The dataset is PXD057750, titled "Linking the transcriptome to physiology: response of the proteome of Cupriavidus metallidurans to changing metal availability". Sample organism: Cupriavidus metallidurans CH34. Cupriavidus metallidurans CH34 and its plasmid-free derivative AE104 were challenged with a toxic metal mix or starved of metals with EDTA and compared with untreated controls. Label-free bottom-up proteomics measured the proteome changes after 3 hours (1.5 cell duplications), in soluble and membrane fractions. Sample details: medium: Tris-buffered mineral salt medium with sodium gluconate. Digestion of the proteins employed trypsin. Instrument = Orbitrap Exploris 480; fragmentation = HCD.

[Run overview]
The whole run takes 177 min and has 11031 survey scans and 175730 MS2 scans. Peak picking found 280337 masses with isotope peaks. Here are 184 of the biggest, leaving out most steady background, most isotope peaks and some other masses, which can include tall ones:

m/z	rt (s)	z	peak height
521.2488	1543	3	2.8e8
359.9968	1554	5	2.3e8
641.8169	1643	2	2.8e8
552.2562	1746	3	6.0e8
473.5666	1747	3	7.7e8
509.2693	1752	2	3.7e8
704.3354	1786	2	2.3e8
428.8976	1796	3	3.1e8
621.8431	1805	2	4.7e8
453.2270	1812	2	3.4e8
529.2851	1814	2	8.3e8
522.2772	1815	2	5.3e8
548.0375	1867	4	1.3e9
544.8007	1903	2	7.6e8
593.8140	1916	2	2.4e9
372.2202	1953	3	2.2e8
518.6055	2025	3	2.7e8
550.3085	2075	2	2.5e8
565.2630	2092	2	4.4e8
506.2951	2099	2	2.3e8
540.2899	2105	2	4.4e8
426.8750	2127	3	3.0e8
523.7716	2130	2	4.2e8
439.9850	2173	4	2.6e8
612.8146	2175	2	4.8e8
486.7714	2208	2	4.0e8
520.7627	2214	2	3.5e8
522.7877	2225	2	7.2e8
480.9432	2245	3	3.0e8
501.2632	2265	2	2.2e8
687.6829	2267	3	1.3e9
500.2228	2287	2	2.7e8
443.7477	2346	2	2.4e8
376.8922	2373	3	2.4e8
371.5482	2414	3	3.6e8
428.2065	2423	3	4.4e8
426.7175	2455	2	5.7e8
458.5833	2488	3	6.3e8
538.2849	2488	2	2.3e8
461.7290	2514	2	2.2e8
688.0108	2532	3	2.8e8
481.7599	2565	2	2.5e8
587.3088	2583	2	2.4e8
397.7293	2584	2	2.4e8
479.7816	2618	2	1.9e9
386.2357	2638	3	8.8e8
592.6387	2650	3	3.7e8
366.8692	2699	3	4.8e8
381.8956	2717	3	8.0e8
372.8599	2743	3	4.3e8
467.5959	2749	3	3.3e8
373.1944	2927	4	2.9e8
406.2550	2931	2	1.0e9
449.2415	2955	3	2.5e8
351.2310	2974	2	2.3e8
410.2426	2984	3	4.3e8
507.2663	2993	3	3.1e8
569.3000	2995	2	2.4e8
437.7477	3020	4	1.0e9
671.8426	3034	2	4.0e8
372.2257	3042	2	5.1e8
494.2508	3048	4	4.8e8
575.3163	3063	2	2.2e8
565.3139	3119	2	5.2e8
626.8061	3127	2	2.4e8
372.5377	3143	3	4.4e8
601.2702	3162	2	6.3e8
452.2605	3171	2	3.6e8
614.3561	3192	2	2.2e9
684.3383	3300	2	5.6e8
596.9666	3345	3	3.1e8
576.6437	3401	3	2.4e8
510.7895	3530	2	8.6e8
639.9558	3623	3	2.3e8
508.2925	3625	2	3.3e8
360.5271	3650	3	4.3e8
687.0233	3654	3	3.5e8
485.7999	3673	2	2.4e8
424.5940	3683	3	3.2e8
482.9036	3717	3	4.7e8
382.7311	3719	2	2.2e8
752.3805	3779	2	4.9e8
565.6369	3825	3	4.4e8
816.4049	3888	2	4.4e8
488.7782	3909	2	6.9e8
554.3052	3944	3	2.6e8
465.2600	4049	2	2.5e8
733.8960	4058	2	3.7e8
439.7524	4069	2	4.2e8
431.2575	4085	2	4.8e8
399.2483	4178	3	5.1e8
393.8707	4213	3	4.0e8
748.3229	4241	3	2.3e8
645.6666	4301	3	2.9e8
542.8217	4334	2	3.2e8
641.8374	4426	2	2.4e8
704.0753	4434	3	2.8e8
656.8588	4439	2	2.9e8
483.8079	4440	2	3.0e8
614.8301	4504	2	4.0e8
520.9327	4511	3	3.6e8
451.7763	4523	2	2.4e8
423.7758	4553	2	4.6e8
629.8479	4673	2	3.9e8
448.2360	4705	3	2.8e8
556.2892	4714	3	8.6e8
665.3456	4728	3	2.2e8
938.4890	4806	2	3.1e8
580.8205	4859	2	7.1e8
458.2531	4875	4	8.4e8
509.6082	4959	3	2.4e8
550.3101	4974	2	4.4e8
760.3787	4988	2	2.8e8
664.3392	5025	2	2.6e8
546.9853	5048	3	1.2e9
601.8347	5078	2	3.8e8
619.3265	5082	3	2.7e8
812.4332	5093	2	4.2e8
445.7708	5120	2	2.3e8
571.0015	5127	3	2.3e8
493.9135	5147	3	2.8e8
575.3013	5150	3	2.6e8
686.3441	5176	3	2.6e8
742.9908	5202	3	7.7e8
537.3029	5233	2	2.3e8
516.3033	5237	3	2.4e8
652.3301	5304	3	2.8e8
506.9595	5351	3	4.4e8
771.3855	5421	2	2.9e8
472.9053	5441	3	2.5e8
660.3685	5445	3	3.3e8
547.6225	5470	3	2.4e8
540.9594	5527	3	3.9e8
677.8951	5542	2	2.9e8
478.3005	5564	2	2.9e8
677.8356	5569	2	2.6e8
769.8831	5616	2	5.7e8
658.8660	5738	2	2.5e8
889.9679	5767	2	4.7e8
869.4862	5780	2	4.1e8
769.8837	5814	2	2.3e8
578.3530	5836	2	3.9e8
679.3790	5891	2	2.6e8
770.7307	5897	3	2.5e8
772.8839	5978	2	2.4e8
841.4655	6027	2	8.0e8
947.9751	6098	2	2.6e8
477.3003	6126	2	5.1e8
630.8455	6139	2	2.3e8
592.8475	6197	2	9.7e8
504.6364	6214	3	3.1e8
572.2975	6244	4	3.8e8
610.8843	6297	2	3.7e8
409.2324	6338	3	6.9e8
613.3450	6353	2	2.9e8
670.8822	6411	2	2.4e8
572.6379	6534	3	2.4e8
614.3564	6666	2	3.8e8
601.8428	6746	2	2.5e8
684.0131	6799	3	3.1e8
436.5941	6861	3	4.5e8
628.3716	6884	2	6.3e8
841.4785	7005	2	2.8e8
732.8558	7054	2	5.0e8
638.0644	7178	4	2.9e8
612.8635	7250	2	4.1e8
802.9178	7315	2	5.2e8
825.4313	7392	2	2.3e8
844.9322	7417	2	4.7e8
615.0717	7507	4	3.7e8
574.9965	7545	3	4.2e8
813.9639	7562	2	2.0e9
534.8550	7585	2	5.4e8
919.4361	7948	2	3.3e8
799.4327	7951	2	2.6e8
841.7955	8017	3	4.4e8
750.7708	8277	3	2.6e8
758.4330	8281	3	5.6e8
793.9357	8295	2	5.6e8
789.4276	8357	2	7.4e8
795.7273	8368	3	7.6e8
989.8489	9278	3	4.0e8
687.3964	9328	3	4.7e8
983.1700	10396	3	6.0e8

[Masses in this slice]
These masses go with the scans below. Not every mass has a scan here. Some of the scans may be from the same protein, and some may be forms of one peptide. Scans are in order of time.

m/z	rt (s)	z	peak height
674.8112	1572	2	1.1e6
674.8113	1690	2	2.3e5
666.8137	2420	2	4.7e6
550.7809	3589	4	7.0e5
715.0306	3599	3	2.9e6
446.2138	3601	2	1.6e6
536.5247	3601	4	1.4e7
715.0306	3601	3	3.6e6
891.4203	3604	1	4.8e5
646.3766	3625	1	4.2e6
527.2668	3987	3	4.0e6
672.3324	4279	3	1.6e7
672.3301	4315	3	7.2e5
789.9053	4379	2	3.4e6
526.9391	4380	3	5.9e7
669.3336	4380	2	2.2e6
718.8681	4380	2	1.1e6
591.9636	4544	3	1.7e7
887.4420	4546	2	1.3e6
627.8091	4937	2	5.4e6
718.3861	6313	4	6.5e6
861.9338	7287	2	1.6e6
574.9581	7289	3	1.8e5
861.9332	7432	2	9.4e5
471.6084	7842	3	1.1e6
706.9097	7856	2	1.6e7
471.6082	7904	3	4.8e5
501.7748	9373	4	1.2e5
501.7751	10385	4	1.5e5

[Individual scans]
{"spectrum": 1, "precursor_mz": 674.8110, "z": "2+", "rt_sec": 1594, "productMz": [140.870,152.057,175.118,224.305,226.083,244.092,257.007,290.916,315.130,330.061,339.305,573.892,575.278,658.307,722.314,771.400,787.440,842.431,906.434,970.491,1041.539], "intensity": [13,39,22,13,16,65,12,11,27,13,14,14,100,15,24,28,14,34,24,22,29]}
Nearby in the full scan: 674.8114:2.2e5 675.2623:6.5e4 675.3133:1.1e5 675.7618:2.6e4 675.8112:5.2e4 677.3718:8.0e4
Candidates:
#1 DQAQALM[Oxidation]PSSER - 99%
From: Bifunctional protein: pyrimidine operon regulatory protein/uracil phosphoribosyltransferase (UPRTase) (pyrR, Q1LJR2)
Interpreted peaks:
175.12	y1
575.28	y5
722.31	y6
906.43	y8
244.09	b2
315.13	b3
771.40	y7-64
842.43	y8-64
970.49	y9-64
226.08	b2-18

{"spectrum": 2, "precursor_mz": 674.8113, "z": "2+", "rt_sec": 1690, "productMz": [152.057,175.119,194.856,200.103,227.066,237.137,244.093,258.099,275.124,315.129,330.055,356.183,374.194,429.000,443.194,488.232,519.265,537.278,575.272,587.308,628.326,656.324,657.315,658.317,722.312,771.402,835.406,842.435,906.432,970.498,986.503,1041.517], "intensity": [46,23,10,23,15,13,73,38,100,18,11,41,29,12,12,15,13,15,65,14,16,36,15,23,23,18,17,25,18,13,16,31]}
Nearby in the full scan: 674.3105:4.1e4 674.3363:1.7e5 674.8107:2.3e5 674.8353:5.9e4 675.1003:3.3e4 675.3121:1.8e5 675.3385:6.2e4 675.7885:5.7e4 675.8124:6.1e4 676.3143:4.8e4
Same precursor as scan 1, but 2 min later. The peaks in common include scan 1's b2, b3, y1, y5, y6 and y8.
Candidates:
#1 DQAQALM[Oxidation]PSSER - 99%
From: Bifunctional protein: pyrimidine operon regulatory protein/uracil phosphoribosyltransferase (UPRTase) (pyrR, Q1LJR2)
Interpreted peaks:
175.12	y1
575.27	y5
722.31	y6
835.41	y7
906.43	y8
244.09	b2
315.13	b3
443.19	b4
658.32	y6-64
771.40	y7-64
842.44	y8-64
970.50	y9-64
227.07	b2-17

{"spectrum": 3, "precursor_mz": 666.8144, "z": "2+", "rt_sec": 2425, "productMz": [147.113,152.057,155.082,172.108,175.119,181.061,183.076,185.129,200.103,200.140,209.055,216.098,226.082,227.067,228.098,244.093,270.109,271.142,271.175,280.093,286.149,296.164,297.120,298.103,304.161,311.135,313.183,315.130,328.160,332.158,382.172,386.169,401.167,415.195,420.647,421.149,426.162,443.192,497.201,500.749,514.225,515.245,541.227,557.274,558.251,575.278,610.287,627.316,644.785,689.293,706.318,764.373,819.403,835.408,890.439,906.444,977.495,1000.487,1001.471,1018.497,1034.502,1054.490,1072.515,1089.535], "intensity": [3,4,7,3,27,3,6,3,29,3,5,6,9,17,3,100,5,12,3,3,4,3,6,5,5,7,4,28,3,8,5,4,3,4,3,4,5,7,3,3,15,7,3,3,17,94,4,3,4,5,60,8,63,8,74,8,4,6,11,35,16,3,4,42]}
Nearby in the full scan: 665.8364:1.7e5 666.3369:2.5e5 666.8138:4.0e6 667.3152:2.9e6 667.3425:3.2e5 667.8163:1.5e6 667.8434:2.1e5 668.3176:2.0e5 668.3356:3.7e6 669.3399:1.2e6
Against scan 1, this peptide measures about 15.99 Da lighter. Recurring here: that scan's b2, b3, y1 and y5. Moved by the same mass: scan 1's y6 to 706.32, y8 to 890.44.
Candidates:
#1 DQAQALMPSSER - 99%
From: Bifunctional protein: pyrimidine operon regulatory protein/uracil phosphoribosyltransferase (UPRTase) (pyrR, Q1LJR2)
Interpreted peaks:
175.12	y1
304.16	y2
575.28	y5
706.32	y6
819.40	y7
890.44	y8
1018.50	y9
1089.54	y10
244.09	b2
315.13	b3
443.19	b4
514.23	b5
286.15	y2-18
558.25	y5-17
689.29	y6-17
1000.49	y9-18
1001.47	y9-17
500.75	y9-18^2
1072.52	y10-17
226.08	b2-18
227.07	b2-17
297.12	b3-18
298.10	b3-17
426.16	b4-17
497.20	b5-17
610.29	b6-17
216.10	a2
415.20	a4
172.11	int(QA-28)
185.13	int(AL)
200.10	int(QA)
271.14	int(AQA)
328.16	int(QAQ)
401.17	int(PSSE)

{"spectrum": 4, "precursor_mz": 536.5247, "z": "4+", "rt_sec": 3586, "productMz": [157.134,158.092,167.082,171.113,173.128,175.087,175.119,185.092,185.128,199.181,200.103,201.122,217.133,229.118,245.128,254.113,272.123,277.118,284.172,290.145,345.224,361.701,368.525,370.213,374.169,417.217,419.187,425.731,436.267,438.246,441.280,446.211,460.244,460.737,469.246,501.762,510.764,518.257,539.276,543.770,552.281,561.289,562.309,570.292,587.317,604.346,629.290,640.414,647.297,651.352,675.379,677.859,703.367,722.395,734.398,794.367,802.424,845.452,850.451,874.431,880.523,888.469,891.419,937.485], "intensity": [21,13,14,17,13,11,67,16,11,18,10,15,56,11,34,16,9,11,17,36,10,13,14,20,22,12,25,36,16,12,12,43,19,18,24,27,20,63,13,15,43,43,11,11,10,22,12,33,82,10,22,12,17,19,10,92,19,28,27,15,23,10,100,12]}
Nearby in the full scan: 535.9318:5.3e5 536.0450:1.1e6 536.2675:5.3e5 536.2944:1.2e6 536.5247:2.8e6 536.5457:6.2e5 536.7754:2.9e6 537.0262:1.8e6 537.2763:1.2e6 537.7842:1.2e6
Candidates:
#1 KGLHSQAQSTTLPFEVEDR - 99%
From: Bifunctional protein: pyrimidine operon regulatory protein/uracil phosphoribosyltransferase (UPRTase) (pyrR, Q1LJR2)
Interpreted peaks:
175.12	y1
290.15	y2
419.19	y3
518.26	y4
647.30	y5
794.37	y6
891.42	y7
446.21	y7^2
436.27	b4
651.35	b6
722.40	b7
361.70	b7^2
850.45	b8
425.73	b8^2
937.49	b9
469.25	b9^2
570.29	b11^2
158.09	y1-17
629.29	y5-18
417.22	b8-17^2
460.24	b9-18^2
460.74	b9-17^2
510.76	b10-18^2
561.29	b11-18^2
171.11	int(GL)
200.10	int(QA)
201.12	int(EV-28)
217.13	int(PF-28)
229.12	int(EV)
245.13	int(PF)
277.12	int(FE)
374.17	int(PFE)

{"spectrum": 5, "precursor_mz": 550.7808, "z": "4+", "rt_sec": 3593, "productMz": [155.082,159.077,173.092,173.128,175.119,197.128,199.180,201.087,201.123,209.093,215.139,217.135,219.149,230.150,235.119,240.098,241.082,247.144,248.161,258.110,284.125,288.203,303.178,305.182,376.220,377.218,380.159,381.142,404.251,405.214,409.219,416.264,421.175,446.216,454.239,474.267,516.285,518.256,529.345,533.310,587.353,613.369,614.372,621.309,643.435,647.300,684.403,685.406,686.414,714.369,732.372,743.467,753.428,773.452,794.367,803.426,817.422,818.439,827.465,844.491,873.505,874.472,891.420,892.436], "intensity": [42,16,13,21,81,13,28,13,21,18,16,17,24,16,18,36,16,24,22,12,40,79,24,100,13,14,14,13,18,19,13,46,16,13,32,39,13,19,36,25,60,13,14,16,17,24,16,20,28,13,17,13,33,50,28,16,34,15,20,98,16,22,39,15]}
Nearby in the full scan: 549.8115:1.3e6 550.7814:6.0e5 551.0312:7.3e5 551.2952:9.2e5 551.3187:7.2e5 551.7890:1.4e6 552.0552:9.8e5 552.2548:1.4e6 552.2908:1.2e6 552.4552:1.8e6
Candidates:
#1 K[Carbamidomethyl]GLHSQAQSTTLPFEVEDR - 25%
#2 KGLH[Carbamidomethyl]SQAQSTTLPFEVEDR - 10%
#3 another sequence or form - 65%
From: Bifunctional protein: pyrimidine operon regulatory protein/uracil phosphoribosyltransferase (UPRTase) (pyrR, Q1LJR2), if the peptide is right
Interpreted peaks (best match):
175.12	y1
518.26	y4
647.30	y5
794.37	y6
891.42	y7
446.22	y7^2
247.14	b4^2
454.24	b8^2

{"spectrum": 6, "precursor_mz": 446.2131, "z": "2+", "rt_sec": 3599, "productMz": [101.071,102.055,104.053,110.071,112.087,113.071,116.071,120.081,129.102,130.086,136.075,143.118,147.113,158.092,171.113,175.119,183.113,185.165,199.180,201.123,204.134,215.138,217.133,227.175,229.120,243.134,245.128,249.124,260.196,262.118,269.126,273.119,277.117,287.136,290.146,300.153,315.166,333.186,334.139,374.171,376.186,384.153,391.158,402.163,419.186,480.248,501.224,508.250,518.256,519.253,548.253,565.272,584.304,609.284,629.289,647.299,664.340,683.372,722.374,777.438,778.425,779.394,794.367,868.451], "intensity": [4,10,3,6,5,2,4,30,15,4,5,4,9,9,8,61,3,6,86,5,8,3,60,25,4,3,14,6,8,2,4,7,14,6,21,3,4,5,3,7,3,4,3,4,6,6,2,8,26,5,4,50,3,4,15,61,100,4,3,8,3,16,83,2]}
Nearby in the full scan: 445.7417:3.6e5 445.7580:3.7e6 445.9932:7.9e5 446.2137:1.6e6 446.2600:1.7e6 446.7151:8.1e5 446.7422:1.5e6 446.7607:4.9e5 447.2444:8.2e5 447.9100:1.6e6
Against scan 4, the neutral mass is about 1251.66 Da lighter. The two peak together, so the shorter may have broken off the longer in the ion source. Recurring here: that scan's y1, y2, y3, y4, y5 and y6.
Candidates:
#1 PFEVEDR - 99%
From: Bifunctional protein: pyrimidine operon regulatory protein/uracil phosphoribosyltransferase (UPRTase) (pyrR, Q1LJR2)
Interpreted peaks:
175.12	y1
290.15	y2
419.19	y3
518.26	y4
647.30	y5
794.37	y6
245.13	b2
374.17	b3
158.09	y1-17
273.12	y2-17
402.16	y3-17
629.29	y5-18
217.13	a2
201.12	int(EV-28)
229.12	int(EV)
249.12	int(FE-28)
277.12	int(FE)
376.19	int(FEV)
102.06	imm(E)
112.09	imm(R-17)
120.08	imm(F)

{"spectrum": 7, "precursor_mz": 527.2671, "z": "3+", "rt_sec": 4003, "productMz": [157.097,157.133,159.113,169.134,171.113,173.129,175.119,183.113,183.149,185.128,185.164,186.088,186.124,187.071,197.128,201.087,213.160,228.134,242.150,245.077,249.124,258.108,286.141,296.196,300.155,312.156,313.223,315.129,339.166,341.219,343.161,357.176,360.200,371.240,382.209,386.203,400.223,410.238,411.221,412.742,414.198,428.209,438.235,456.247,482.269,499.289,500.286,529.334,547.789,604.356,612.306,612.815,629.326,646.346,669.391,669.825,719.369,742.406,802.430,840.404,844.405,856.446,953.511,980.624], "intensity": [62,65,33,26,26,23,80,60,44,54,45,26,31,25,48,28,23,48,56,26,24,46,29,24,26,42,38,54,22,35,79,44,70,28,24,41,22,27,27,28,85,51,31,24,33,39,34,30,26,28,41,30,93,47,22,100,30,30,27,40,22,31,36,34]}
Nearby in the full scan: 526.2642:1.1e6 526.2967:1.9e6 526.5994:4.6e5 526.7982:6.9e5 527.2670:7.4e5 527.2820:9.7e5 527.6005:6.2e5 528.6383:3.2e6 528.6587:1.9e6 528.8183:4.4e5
Candidates:
#1 AAVN[Deamidated]ELFDYGRPAR - 85%
#2 another sequence or form - 15%
From: Bifunctional protein: pyrimidine operon regulatory protein/uracil phosphoribosyltransferase (UPRTase) (pyrR, Q1LJR2)
Interpreted peaks:
175.12	y1
360.20	y6^2
547.79	y9^2
612.31	y10^2
669.83	y11^2
242.15	b3
357.18	b4
339.17	b4-18

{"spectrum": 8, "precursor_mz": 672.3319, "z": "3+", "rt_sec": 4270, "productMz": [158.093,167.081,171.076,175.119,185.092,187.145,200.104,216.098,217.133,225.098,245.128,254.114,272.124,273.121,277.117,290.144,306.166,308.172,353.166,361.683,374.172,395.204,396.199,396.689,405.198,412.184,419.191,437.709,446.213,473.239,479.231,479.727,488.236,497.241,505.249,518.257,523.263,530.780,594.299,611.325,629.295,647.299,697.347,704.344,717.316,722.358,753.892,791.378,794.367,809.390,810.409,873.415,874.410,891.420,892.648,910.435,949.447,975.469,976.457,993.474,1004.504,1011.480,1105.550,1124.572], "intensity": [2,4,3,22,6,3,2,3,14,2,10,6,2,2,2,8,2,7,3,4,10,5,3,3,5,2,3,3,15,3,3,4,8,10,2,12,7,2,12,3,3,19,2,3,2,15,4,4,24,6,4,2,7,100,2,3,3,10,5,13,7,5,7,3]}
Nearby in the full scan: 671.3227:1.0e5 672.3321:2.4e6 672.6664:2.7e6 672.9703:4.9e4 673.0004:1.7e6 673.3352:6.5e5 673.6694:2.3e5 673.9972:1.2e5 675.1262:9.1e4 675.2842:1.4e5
Against scan 4, the neutral mass is about 128.10 Da lighter. Shared peaks include that scan's y1, y2, y3, y4, y5, y6, y7 and y7^2. Moved by the same mass, divided by the ion's charge: that scan's b4 to 308.17 (b3 here), b6 to 523.26 (b5 here), b7 to 594.30 (b6 here), b8 to 722.36 (b7 here), b8^2 to 361.68 (b7^2 here).
Candidates:
#1 GLHSQAQSTTLPFEVEDR - 99%
From: Bifunctional protein: pyrimidine operon regulatory protein/uracil phosphoribosyltransferase (UPRTase) (pyrR, Q1LJR2)
Interpreted peaks:
175.12	y1
290.14	y2
419.19	y3
518.26	y4
647.30	y5
794.37	y6
891.42	y7
446.21	y7^2
1004.50	y8
1105.55	y9
308.17	b3
395.20	b4
523.26	b5
594.30	b6
722.36	b7
361.68	b7^2
809.39	b8
405.20	b8^2
910.44	b9
1011.48	b10
1124.57	b11
158.09	y1-17
273.12	y2-17
629.30	y5-18
873.42	y7-18
505.25	b5-18
704.34	b7-18
353.17	b7-17^2
791.38	b8-18
396.69	b8-17^2
993.47	b10-18
497.24	b10-18^2
200.10	int(QA)
216.10	int(SQ)
217.13	int(PF-28)
225.10	int(HS)
245.13	int(PF)
277.12	int(FE)
374.17	int(PFE)
473.24	int(PFEV)

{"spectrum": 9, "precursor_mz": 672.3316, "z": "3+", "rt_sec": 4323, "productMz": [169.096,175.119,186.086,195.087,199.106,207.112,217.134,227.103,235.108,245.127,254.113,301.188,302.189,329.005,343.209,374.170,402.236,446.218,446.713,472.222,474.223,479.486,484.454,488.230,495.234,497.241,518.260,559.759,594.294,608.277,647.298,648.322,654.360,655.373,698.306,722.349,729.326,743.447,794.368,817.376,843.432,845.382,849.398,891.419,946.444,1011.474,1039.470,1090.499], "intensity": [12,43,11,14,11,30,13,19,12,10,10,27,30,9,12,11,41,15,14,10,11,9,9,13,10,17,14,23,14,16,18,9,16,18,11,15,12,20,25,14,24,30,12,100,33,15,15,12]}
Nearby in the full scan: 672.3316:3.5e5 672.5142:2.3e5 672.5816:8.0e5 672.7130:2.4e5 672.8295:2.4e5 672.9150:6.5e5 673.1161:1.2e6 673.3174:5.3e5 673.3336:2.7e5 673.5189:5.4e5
The same precursor as scan 8. The peaks in common include scan 8's b7, b10, y1, y4, y5, y6, y7 and y7^2.
Candidates:
#1 GLHSQAQSTTLPFEVEDR - 90%
From: Bifunctional protein: pyrimidine operon regulatory protein/uracil phosphoribosyltransferase (UPRTase) (pyrR, Q1LJR2)
Interpreted peaks:
175.12	y1
518.26	y4
647.30	y5
794.37	y6
891.42	y7
446.22	y7^2
594.29	b6
722.35	b7
1011.47	b10
446.71	b9-18^2
497.24	b10-18^2
374.17	int(PFE)

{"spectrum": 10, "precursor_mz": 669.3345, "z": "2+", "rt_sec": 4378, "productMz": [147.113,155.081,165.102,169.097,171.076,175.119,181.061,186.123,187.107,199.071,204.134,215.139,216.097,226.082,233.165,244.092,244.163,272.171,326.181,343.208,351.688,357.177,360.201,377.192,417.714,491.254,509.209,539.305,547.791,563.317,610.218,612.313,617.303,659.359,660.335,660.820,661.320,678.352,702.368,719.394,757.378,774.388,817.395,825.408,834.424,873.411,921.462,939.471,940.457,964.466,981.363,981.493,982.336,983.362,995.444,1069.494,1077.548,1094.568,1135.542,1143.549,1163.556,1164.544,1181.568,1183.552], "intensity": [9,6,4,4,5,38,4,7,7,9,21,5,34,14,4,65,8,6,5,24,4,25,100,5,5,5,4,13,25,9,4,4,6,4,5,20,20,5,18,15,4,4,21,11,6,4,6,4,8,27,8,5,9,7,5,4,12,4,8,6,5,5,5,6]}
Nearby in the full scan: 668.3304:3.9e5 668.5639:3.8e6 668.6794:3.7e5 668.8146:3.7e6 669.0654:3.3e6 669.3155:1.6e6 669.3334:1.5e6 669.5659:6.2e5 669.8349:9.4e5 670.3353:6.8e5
Relative to scan 7, this peptide measures about 242.13 Da lighter. Recurring here: scan 7's y1, y6^2, y9^2 and y10^2.
Candidates:
#1 NELFDYGRPAR - 99%
From: Bifunctional protein: pyrimidine operon regulatory protein/uracil phosphoribosyltransferase (UPRTase) (pyrR, Q1LJR2)
Interpreted peaks:
175.12	y1
343.21	y3
719.39	y6
360.20	y6^2
834.42	y7
417.71	y7^2
981.49	y8
1094.57	y9
547.79	y9^2
612.31	y10^2
244.09	b2
357.18	b3
1163.56	b10
326.18	y3-17
539.31	y5-17
702.37	y6-17
351.69	y6-17^2
817.40	y7-17
964.47	y8-17
1077.55	y9-17
226.08	b2-18
216.10	a2
660.82	p-17^2
169.10	int(PA)
377.19	int(YGR)
661.32	p-17^2 isotope

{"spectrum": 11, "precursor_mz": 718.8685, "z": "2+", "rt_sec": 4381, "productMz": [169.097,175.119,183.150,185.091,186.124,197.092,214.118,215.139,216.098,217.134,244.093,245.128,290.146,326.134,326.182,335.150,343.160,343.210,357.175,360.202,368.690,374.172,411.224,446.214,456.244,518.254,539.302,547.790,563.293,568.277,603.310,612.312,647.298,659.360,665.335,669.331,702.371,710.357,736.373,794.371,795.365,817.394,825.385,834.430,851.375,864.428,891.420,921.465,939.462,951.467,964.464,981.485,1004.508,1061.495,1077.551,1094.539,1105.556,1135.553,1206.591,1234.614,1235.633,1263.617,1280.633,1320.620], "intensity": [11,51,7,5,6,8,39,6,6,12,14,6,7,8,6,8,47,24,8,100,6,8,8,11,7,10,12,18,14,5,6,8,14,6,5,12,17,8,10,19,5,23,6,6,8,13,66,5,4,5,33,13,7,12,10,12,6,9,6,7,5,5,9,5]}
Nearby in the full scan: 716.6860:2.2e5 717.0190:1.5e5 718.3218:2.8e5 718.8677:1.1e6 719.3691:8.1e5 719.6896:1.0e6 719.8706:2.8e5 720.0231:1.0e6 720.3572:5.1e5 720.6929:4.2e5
Relative to scan 10, the neutral mass is about 99.07 Da heavier. The two peak together, so the shorter may have broken off the longer in the ion source. Shared peaks include that scan's y1, y3, y6^2, y7, y8, y9^2 and y10^2. Shifted by that mass: scan 10's b2 to 343.16 (b3 here), b3 to 456.24 (b4 here).
Candidates:
#1 VNELFDYGRPAR - 99%
From: Bifunctional protein: pyrimidine operon regulatory protein/uracil phosphoribosyltransferase (UPRTase) (pyrR, Q1LJR2)
Interpreted peaks:
175.12	y1
343.21	y3
360.20	y6^2
834.43	y7
981.49	y8
547.79	y9^2
612.31	y10^2
669.33	y11^2
214.12	b2
343.16	b3
456.24	b4
603.31	b5
1094.54	b9
326.18	y3-17
539.30	y5-17
702.37	y6-17
817.39	y7-17
964.46	y8-17
1077.55	y9-17
1206.59	y10-17
1320.62	y11-17
197.09	b2-17
326.13	b3-17
186.12	a2
710.36	p-17^2
169.10	int(PA)
216.10	int(NE-28)
244.09	int(NE)
357.18	int(NEL)

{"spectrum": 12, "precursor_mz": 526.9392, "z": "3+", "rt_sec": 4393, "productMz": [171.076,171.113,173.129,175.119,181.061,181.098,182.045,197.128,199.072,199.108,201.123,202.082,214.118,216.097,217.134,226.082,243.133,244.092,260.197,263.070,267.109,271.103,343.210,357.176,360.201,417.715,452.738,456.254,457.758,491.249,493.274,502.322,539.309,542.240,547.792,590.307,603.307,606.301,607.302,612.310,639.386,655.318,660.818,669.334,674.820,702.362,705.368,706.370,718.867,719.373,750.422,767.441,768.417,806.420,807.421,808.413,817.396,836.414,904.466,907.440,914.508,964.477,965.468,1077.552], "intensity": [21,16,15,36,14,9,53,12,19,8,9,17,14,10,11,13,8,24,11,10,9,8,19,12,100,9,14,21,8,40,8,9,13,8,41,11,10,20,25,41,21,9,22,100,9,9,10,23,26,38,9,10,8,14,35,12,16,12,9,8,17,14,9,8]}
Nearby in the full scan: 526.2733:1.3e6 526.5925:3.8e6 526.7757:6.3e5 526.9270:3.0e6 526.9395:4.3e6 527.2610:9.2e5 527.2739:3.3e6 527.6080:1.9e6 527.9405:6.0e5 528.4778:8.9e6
Against scan 7, the neutral mass is about 0.98 Da lighter. The peaks in common include scan 7's y1, y6^2, y9^2 and y10^2. Shifted by that mass, divided by the ion's charge: that scan's y11^2 to 669.33.
Candidates:
#1 AAVNELFDYGRPAR - 99%
From: Bifunctional protein: pyrimidine operon regulatory protein/uracil phosphoribosyltransferase (UPRTase) (pyrR, Q1LJR2)
Interpreted peaks:
175.12	y1
343.21	y3
360.20	y6^2
417.72	y7^2
491.25	y8^2
547.79	y9^2
612.31	y10^2
669.33	y11^2
718.87	y12^2
539.31	y5-17
702.36	y6-17
817.40	y7-17
1077.55	y9-17
603.31	y10-18^2
660.82	y11-17^2
171.11	int(AV)
214.12	int(VN)
216.10	int(NE-28)
226.08	int(NE-18)
243.13	int(EL)
244.09	int(NE)
357.18	int(NEL)
719.37	y12^2 isotope

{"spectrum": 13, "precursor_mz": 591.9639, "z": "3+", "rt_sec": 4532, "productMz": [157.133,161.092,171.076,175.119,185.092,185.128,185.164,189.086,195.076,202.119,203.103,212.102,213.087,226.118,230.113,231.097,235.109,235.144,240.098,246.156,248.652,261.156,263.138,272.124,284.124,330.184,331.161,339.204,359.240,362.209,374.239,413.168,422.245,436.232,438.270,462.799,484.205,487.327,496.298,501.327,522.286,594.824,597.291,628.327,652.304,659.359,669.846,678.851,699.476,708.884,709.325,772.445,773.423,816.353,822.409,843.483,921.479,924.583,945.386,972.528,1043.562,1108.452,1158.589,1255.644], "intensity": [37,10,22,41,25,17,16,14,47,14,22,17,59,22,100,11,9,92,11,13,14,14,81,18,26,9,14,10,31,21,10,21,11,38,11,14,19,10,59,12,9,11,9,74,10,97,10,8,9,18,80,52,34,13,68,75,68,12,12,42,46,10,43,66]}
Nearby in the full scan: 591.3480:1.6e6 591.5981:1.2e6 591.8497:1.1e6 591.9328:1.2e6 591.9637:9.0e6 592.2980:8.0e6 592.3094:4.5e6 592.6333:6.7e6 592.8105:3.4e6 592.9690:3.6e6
Candidates:
#1 TQTSTPDAEALYHALR - 99%
From: Bifunctional protein: pyrimidine operon regulatory protein/uracil phosphoribosyltransferase (UPRTase) (pyrR, Q1LJR2)
Interpreted peaks:
175.12	y1
359.24	y3
496.30	y4
248.65	y4^2
659.36	y5
330.18	y5^2
772.45	y6
843.48	y7
422.25	y7^2
972.53	y8
1043.56	y9
522.29	y9^2
1158.59	y10
1255.64	y11
628.33	y11^2
678.85	y12^2
230.11	b2
331.16	b3
669.85	y12-18^2
212.10	b2-18
213.09	b2-17
202.12	a2
157.13	int(AL-28)
161.09	int(TS-28)
171.08	int(TS-18)
185.13	int(AL)
189.09	int(TS)
272.12	int(AEA)
284.12	int(PDA)
413.17	int(PDAE)
484.21	int(PDAEA)
597.29	int(PDAEAL)
Likely also present: YVVLGTDGFGR, 2+, precursor 592.31. Ions: b2 263.14, b3 362.21, y4 436.23, y6 652.30, y7 709.33, y8 822.41, y9 921.48

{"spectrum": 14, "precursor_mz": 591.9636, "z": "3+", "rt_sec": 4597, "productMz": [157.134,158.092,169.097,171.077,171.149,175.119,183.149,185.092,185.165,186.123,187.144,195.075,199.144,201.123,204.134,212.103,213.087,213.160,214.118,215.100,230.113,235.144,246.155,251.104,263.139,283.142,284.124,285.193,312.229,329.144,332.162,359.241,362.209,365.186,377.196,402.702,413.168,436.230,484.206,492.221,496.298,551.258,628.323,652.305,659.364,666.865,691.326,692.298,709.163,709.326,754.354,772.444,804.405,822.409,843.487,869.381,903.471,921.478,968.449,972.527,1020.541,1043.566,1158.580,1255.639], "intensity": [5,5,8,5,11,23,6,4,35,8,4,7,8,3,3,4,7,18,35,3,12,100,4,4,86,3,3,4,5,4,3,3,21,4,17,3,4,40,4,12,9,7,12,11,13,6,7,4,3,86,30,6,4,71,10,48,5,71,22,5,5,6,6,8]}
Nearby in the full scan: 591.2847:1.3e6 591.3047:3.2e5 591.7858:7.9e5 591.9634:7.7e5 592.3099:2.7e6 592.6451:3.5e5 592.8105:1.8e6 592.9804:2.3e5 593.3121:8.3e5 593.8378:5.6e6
The same precursor as scan 13. Recurring here: scan 13's y5, y6, y7, y8, y9, y10, y11 and y11^2.
Candidates:
#1 TQTSTPDAEALYHALR - 90%
From: Bifunctional protein: pyrimidine operon regulatory protein/uracil phosphoribosyltransferase (UPRTase) (pyrR, Q1LJR2)
Interpreted peaks:
175.12	y1
359.24	y3
496.30	y4
659.36	y5
772.44	y6
843.49	y7
972.53	y8
1043.57	y9
1158.58	y10
1255.64	y11
628.32	y11^2
230.11	b2
158.09	y1-17
212.10	b2-18
213.09	b2-17
Likely also present: YVVLGTDGFGR, 2+, precursor 592.31. Ions: b2 263.14, b3 362.21, y4 436.23, y5 551.26, y6 652.31, y7 709.33, y8 822.41, y9 921.48, y10 1020.54

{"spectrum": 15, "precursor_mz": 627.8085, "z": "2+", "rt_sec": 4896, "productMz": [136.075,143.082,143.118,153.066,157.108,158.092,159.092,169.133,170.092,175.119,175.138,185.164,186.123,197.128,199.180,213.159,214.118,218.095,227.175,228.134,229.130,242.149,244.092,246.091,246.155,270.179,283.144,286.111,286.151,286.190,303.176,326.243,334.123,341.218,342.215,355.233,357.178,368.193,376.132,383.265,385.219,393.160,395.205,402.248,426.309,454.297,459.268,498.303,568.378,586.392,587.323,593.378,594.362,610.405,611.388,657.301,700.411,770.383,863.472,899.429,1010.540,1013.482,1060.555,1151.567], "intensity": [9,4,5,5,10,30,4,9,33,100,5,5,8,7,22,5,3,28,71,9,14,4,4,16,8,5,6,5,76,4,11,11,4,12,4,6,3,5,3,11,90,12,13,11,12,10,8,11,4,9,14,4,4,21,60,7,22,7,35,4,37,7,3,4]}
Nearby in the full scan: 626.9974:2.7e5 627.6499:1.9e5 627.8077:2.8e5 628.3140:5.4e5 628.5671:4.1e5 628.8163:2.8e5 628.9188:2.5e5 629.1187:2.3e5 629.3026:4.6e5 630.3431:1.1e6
Candidates:
#1 AAVNELFDYGR - 99%
From: Bifunctional protein: pyrimidine operon regulatory protein/uracil phosphoribosyltransferase (UPRTase) (pyrR, Q1LJR2)
Interpreted peaks:
175.12	y1
395.21	y3
657.30	y5
770.38	y6
899.43	y7
1013.48	y8
143.08	b2
242.15	b3
157.11	y1-18
158.09	y1-17
136.08	imm(Y)

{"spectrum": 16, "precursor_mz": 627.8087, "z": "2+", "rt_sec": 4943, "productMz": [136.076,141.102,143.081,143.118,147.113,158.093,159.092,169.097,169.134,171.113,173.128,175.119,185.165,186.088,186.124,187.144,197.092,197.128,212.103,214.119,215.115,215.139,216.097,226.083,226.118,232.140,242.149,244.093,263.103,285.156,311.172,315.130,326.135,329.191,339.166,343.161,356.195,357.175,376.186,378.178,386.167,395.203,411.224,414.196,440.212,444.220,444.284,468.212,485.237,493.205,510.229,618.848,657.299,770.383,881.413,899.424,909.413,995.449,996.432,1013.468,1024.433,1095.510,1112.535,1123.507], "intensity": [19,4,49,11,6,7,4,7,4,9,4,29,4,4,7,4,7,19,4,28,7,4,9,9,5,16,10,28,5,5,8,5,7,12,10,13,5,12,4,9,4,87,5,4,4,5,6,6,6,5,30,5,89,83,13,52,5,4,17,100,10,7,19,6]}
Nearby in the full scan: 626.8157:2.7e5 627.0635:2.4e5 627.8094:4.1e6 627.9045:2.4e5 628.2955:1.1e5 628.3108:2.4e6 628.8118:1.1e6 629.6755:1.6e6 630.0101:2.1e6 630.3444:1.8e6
Same precursor as scan 15. Recurring here: scan 15's b2, b3, y1, y3, y5, y6, y7 and y8.
Candidates:
#1 AAVNELFDYGR - 99%
From: Bifunctional protein: pyrimidine operon regulatory protein/uracil phosphoribosyltransferase (UPRTase) (pyrR, Q1LJR2)
Interpreted peaks:
175.12	y1
232.14	y2
395.20	y3
510.23	y4
657.30	y5
770.38	y6
899.42	y7
1013.47	y8
1112.54	y9
143.08	b2
242.15	b3
356.20	b4
485.24	b5
158.09	y1-17
215.12	y2-17
378.18	y3-17
493.21	y4-17
881.41	y7-18
995.45	y8-18
996.43	y8-17
1095.51	y9-17
339.17	b4-17
468.21	b5-17
143.12	int(AV-28)
171.11	int(AV)
186.12	int(VN-28)
214.12	int(VN)
216.10	int(NE-28)
226.08	int(NE-18)
244.09	int(NE)
263.10	int(FD)
285.16	int(AVN)
343.16	int(VNE)
357.18	int(NEL)
376.19	int(LFD)
414.20	int(AVNE)
136.08	imm(Y)

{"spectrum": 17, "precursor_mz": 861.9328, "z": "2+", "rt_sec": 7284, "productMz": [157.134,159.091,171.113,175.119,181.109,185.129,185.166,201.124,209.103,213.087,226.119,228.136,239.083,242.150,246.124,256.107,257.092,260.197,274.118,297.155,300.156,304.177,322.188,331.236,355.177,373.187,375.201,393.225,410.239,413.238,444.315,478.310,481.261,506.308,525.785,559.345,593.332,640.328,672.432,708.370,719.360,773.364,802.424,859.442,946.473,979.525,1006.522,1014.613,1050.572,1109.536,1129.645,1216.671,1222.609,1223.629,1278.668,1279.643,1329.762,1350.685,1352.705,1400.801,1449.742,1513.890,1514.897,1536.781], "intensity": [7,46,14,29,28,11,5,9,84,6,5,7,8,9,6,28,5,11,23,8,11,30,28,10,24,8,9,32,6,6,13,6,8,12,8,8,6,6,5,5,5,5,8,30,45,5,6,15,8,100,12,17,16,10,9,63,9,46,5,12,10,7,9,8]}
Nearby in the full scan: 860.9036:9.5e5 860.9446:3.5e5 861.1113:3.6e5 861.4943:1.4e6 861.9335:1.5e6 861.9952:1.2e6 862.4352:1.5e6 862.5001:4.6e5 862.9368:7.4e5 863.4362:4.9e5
Candidates:
#1 WSVAGIYSGGAWIAER - 99%
From: Bifunctional protein: pyrimidine operon regulatory protein/uracil phosphoribosyltransferase (UPRTase) (pyrR, Q1LJR2)
Interpreted peaks:
175.12	y1
375.20	y3
802.42	y7
859.44	y8
946.47	y9
1109.54	y10
1279.64	y12
640.33	y12^2
1350.69	y13
1449.74	y14
1536.78	y15
274.12	b2
373.19	b3
256.11	b2-18
355.18	b3-18
246.12	a2
157.13	int(IA-28)
171.11	int(VA)
185.13	int(IA)
228.14	int(VAG)
242.15	int(AGI)
159.09	imm(W)

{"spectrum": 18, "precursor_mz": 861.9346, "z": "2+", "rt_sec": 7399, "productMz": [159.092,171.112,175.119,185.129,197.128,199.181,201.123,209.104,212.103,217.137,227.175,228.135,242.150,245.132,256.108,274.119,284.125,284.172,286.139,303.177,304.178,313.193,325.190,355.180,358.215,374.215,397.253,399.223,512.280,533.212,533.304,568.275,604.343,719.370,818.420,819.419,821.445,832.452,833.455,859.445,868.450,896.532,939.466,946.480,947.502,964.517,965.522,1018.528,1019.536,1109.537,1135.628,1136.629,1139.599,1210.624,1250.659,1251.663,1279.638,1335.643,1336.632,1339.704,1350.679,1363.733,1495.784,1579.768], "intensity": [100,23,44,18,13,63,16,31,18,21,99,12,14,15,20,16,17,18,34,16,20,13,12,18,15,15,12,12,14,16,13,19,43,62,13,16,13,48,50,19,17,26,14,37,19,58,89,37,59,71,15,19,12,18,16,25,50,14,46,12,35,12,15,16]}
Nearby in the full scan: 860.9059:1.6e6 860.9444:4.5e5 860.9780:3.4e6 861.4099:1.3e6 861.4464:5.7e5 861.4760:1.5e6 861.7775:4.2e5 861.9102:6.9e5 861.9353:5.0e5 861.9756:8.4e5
Same precursor as scan 17, but 2 min later. The peaks in common include scan 17's b2, y1, y8, y9, y10, y12 and y13.
Candidates:
#1 WSVAGIYSGGAWIAER - 90%
From: Bifunctional protein: pyrimidine operon regulatory protein/uracil phosphoribosyltransferase (UPRTase) (pyrR, Q1LJR2)
Interpreted peaks:
175.12	y1
859.45	y8
946.48	y9
1109.54	y10
1279.64	y12
1350.68	y13
274.12	b2
256.11	b2-18
355.18	b3-18
228.14	int(VAG)
242.15	int(AGI)
159.09	imm(W)

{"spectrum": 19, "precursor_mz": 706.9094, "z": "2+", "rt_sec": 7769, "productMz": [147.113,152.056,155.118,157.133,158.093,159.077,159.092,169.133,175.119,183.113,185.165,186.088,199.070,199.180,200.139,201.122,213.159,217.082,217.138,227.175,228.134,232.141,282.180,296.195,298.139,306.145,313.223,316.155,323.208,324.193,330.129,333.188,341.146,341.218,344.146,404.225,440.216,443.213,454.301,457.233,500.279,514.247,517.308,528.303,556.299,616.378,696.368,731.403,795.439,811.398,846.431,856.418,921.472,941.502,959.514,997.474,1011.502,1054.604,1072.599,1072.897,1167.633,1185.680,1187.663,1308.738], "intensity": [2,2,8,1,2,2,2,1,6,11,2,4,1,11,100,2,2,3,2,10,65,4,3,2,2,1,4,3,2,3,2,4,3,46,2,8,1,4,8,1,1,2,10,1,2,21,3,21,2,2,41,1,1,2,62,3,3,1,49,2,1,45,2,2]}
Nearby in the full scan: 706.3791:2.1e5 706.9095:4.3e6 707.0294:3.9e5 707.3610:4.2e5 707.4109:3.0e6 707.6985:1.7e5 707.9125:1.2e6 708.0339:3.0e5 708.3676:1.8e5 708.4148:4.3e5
Candidates:
#1 NILLIDDVLATGR - 99%
From: Bifunctional protein: pyrimidine operon regulatory protein/uracil phosphoribosyltransferase (UPRTase) (pyrR, Q1LJR2)
Interpreted peaks:
175.12	y1
232.14	y2
333.19	y3
404.23	y4
517.31	y5
616.38	y6
731.40	y7
846.43	y8
959.51	y9
1072.60	y10
1185.68	y11
228.13	b2
341.22	b3
454.30	b4
158.09	y1-17
500.28	y5-17
941.50	y9-18
323.21	b3-18
324.19	b3-17
200.14	a2
313.22	a3
159.08	int(TG)
185.17	int(VL-28)
199.18	int(IL-28)
213.16	int(VL)
227.18	int(IL)
330.13	int(DDV)
344.15	int(IDD)
443.21	int(IDDV)

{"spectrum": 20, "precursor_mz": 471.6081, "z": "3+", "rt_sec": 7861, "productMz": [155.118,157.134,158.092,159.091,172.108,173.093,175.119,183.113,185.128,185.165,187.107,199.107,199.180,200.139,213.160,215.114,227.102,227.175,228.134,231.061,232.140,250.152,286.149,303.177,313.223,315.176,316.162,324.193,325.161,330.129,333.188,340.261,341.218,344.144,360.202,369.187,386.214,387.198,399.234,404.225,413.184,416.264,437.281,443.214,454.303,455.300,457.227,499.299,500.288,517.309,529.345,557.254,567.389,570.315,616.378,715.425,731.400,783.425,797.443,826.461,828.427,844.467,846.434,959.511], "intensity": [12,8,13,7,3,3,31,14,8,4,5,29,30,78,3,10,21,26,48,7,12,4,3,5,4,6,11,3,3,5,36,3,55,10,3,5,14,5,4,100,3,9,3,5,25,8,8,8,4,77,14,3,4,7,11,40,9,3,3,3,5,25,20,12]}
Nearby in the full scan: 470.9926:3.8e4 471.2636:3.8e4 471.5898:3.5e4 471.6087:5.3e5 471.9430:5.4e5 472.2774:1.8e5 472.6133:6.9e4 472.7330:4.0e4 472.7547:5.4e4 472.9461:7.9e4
The same neutral mass as scan 19, at another charge, but 2 min later. The peaks in common include scan 19's y2, y3, y4, y5, y6, y7, y8 and y9.
Candidates:
#1 NILLIDDVLATGR - 99%
From: Bifunctional protein: pyrimidine operon regulatory protein/uracil phosphoribosyltransferase (UPRTase) (pyrR, Q1LJR2)
Interpreted peaks:
175.12	y1
232.14	y2
333.19	y3
404.23	y4
517.31	y5
616.38	y6
731.40	y7
846.43	y8
959.51	y9
228.13	b2
341.22	b3
454.30	b4
567.39	b5
797.44	b7
158.09	y1-17
215.11	y2-17
315.18	y3-18
316.16	y3-17
386.21	y4-18
387.20	y4-17
499.30	y5-18
250.15	y5-18^2
828.43	y8-18
324.19	b3-17
437.28	b4-17
200.14	a2
313.22	a3
157.13	int(LA-28)
173.09	int(AT)
185.13	int(LA)
185.17	int(VL-28)
199.18	int(IL-28)
213.16	int(VL)
227.18	int(IL)
231.06	int(DD)
330.13	int(DDV)
340.26	int(ILL)
344.14	int(IDD)
443.21	int(IDDV)
457.23	int(LIDD)

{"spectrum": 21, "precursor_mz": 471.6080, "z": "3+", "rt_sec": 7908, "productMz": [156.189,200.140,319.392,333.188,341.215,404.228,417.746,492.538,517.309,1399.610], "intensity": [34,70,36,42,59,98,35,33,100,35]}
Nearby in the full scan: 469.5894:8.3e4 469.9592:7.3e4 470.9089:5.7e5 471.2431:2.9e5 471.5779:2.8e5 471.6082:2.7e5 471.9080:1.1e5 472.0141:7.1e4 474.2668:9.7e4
The same precursor as scan 20. Shared peaks include scan 20's b3, y3, y4 and y5.
Candidates:
#1 NILLIDDVLATGR - 90%
From: Bifunctional protein: pyrimidine operon regulatory protein/uracil phosphoribosyltransferase (UPRTase) (pyrR, Q1LJR2)
Interpreted peaks:
333.19	y3
404.23	y4
517.31	y5
341.22	b3
200.14	a2

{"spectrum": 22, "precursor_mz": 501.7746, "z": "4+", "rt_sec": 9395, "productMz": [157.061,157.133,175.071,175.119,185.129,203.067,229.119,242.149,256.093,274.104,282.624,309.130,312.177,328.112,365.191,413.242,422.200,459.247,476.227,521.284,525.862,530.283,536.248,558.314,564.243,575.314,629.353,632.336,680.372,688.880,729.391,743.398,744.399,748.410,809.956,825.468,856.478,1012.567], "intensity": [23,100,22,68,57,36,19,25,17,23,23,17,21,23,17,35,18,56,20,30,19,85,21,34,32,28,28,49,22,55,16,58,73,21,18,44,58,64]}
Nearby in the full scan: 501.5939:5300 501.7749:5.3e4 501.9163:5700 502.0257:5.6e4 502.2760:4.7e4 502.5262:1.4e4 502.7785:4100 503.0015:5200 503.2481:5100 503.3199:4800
Candidates:
#1 LASDLQLGGHGVINVAFHR - 99%
From: Bifunctional protein: pyrimidine operon regulatory protein/uracil phosphoribosyltransferase (UPRTase) (pyrR, Q1LJR2)
Interpreted peaks:
175.12	y1
312.18	y2
459.25	y3
530.28	y4
629.35	y5
743.40	y6
856.48	y7
1012.57	y9
575.31	y10^2
632.34	y12^2
688.88	y13^2
185.13	b2
680.37	y13-17^2
744.40	y14-17^2
729.39	b15-17^2
157.13	a2
175.07	int(SD-28)
203.07	int(SD)
229.12	int(DL)
242.15	int(LQ)
256.09	int(ASD-18)
274.10	int(ASD)
309.13	int(GGHG)
365.19	int(LGGH)

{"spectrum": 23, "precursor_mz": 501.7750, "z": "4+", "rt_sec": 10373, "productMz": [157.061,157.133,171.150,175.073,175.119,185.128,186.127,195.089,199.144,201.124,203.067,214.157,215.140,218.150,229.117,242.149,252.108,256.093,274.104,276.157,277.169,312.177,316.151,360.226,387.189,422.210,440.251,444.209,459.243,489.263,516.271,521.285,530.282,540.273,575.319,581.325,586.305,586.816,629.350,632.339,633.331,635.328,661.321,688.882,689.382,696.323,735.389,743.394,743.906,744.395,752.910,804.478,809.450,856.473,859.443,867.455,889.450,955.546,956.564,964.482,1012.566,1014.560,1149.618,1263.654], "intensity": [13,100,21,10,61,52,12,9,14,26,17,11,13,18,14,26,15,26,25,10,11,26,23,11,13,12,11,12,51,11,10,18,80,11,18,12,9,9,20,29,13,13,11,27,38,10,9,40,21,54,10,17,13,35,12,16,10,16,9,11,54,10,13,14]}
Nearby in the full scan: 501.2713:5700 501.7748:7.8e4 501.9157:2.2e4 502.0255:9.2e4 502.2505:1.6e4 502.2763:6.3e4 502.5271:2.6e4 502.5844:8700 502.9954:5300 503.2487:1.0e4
The same precursor as scan 22, but 16 min later. The peaks in common include that scan's y4, y5, y6, y7, y9, y10^2, y12^2 and y13^2.
Candidates:
#1 LASDLQLGGHGVINVAFHR - 99%
From: Bifunctional protein: pyrimidine operon regulatory protein/uracil phosphoribosyltransferase (UPRTase) (pyrR, Q1LJR2)
Interpreted peaks:
175.12	y1
312.18	y2
459.24	y3
530.28	y4
629.35	y5
743.39	y6
856.47	y7
955.55	y8
1012.57	y9
1149.62	y10
575.32	y10^2
1263.65	y12
632.34	y12^2
688.88	y13^2
752.91	y14^2
809.45	y15^2
185.13	b2
387.19	b4
744.40	y14-17^2
516.27	b11-18^2
157.13	a2
195.09	int(GH)
201.12	int(DL-28)
203.07	int(SD)
229.12	int(DL)
242.15	int(LQ)
252.11	int(GGH)
256.09	int(ASD-18)
274.10	int(ASD)
316.15	int(SDL)
444.21	int(SDLQ)
689.38	y13^2 isotope

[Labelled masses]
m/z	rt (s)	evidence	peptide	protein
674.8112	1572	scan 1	DQAQALM[Oxidation]PSSER	pyrR
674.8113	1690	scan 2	DQAQALM[Oxidation]PSSER	pyrR
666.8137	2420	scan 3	DQAQALMPSSER	pyrR
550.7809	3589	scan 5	K[Carbamidomethyl]GLHSQAQSTTLPFEVEDR (only a guess)	pyrR, if the peptide is right
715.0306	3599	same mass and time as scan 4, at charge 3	KGLHSQAQSTTLPFEVEDR	pyrR
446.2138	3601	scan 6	PFEVEDR	pyrR
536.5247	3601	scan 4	KGLHSQAQSTTLPFEVEDR	pyrR
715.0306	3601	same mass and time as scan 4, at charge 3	KGLHSQAQSTTLPFEVEDR	pyrR
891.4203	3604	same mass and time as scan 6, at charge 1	PFEVEDR	pyrR
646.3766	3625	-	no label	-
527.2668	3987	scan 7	AAVN[Deamidated]ELFDYGRPAR	pyrR
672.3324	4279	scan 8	GLHSQAQSTTLPFEVEDR	pyrR
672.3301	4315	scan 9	GLHSQAQSTTLPFEVEDR	pyrR
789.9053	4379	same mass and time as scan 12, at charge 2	AAVNELFDYGRPAR	pyrR
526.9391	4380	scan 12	AAVNELFDYGRPAR	pyrR
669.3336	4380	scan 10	NELFDYGRPAR	pyrR
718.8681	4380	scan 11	VNELFDYGRPAR	pyrR
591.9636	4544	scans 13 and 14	TQTSTPDAEALYHALR	pyrR
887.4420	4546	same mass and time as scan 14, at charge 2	TQTSTPDAEALYHALR	pyrR
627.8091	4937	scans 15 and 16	AAVNELFDYGR	pyrR
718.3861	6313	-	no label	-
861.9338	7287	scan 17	WSVAGIYSGGAWIAER	pyrR
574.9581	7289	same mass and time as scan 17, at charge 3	WSVAGIYSGGAWIAER	pyrR
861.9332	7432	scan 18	WSVAGIYSGGAWIAER	pyrR
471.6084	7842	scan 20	NILLIDDVLATGR	pyrR
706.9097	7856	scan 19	NILLIDDVLATGR	pyrR
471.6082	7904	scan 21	NILLIDDVLATGR	pyrR
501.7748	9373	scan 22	LASDLQLGGHGVINVAFHR	pyrR
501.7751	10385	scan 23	LASDLQLGGHGVINVAFHR	pyrR

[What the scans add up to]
- Scans 1, 2, 3, 4, 6, 7, 8, 9, 10, 11, 12, 13, 14, 15, 16, 17, 18, 19, 20, 21, 22 and 23: 12 peptides of Bifunctional protein: pyrimidine operon regulatory protein/uracil phosphoribosyltransferase (UPRTase) (pyrR, Q1LJR2). These scans cover residues 2-29, 32-66, 72-103 and 107-120 of its 174 residues. Scan 5 may belong here too.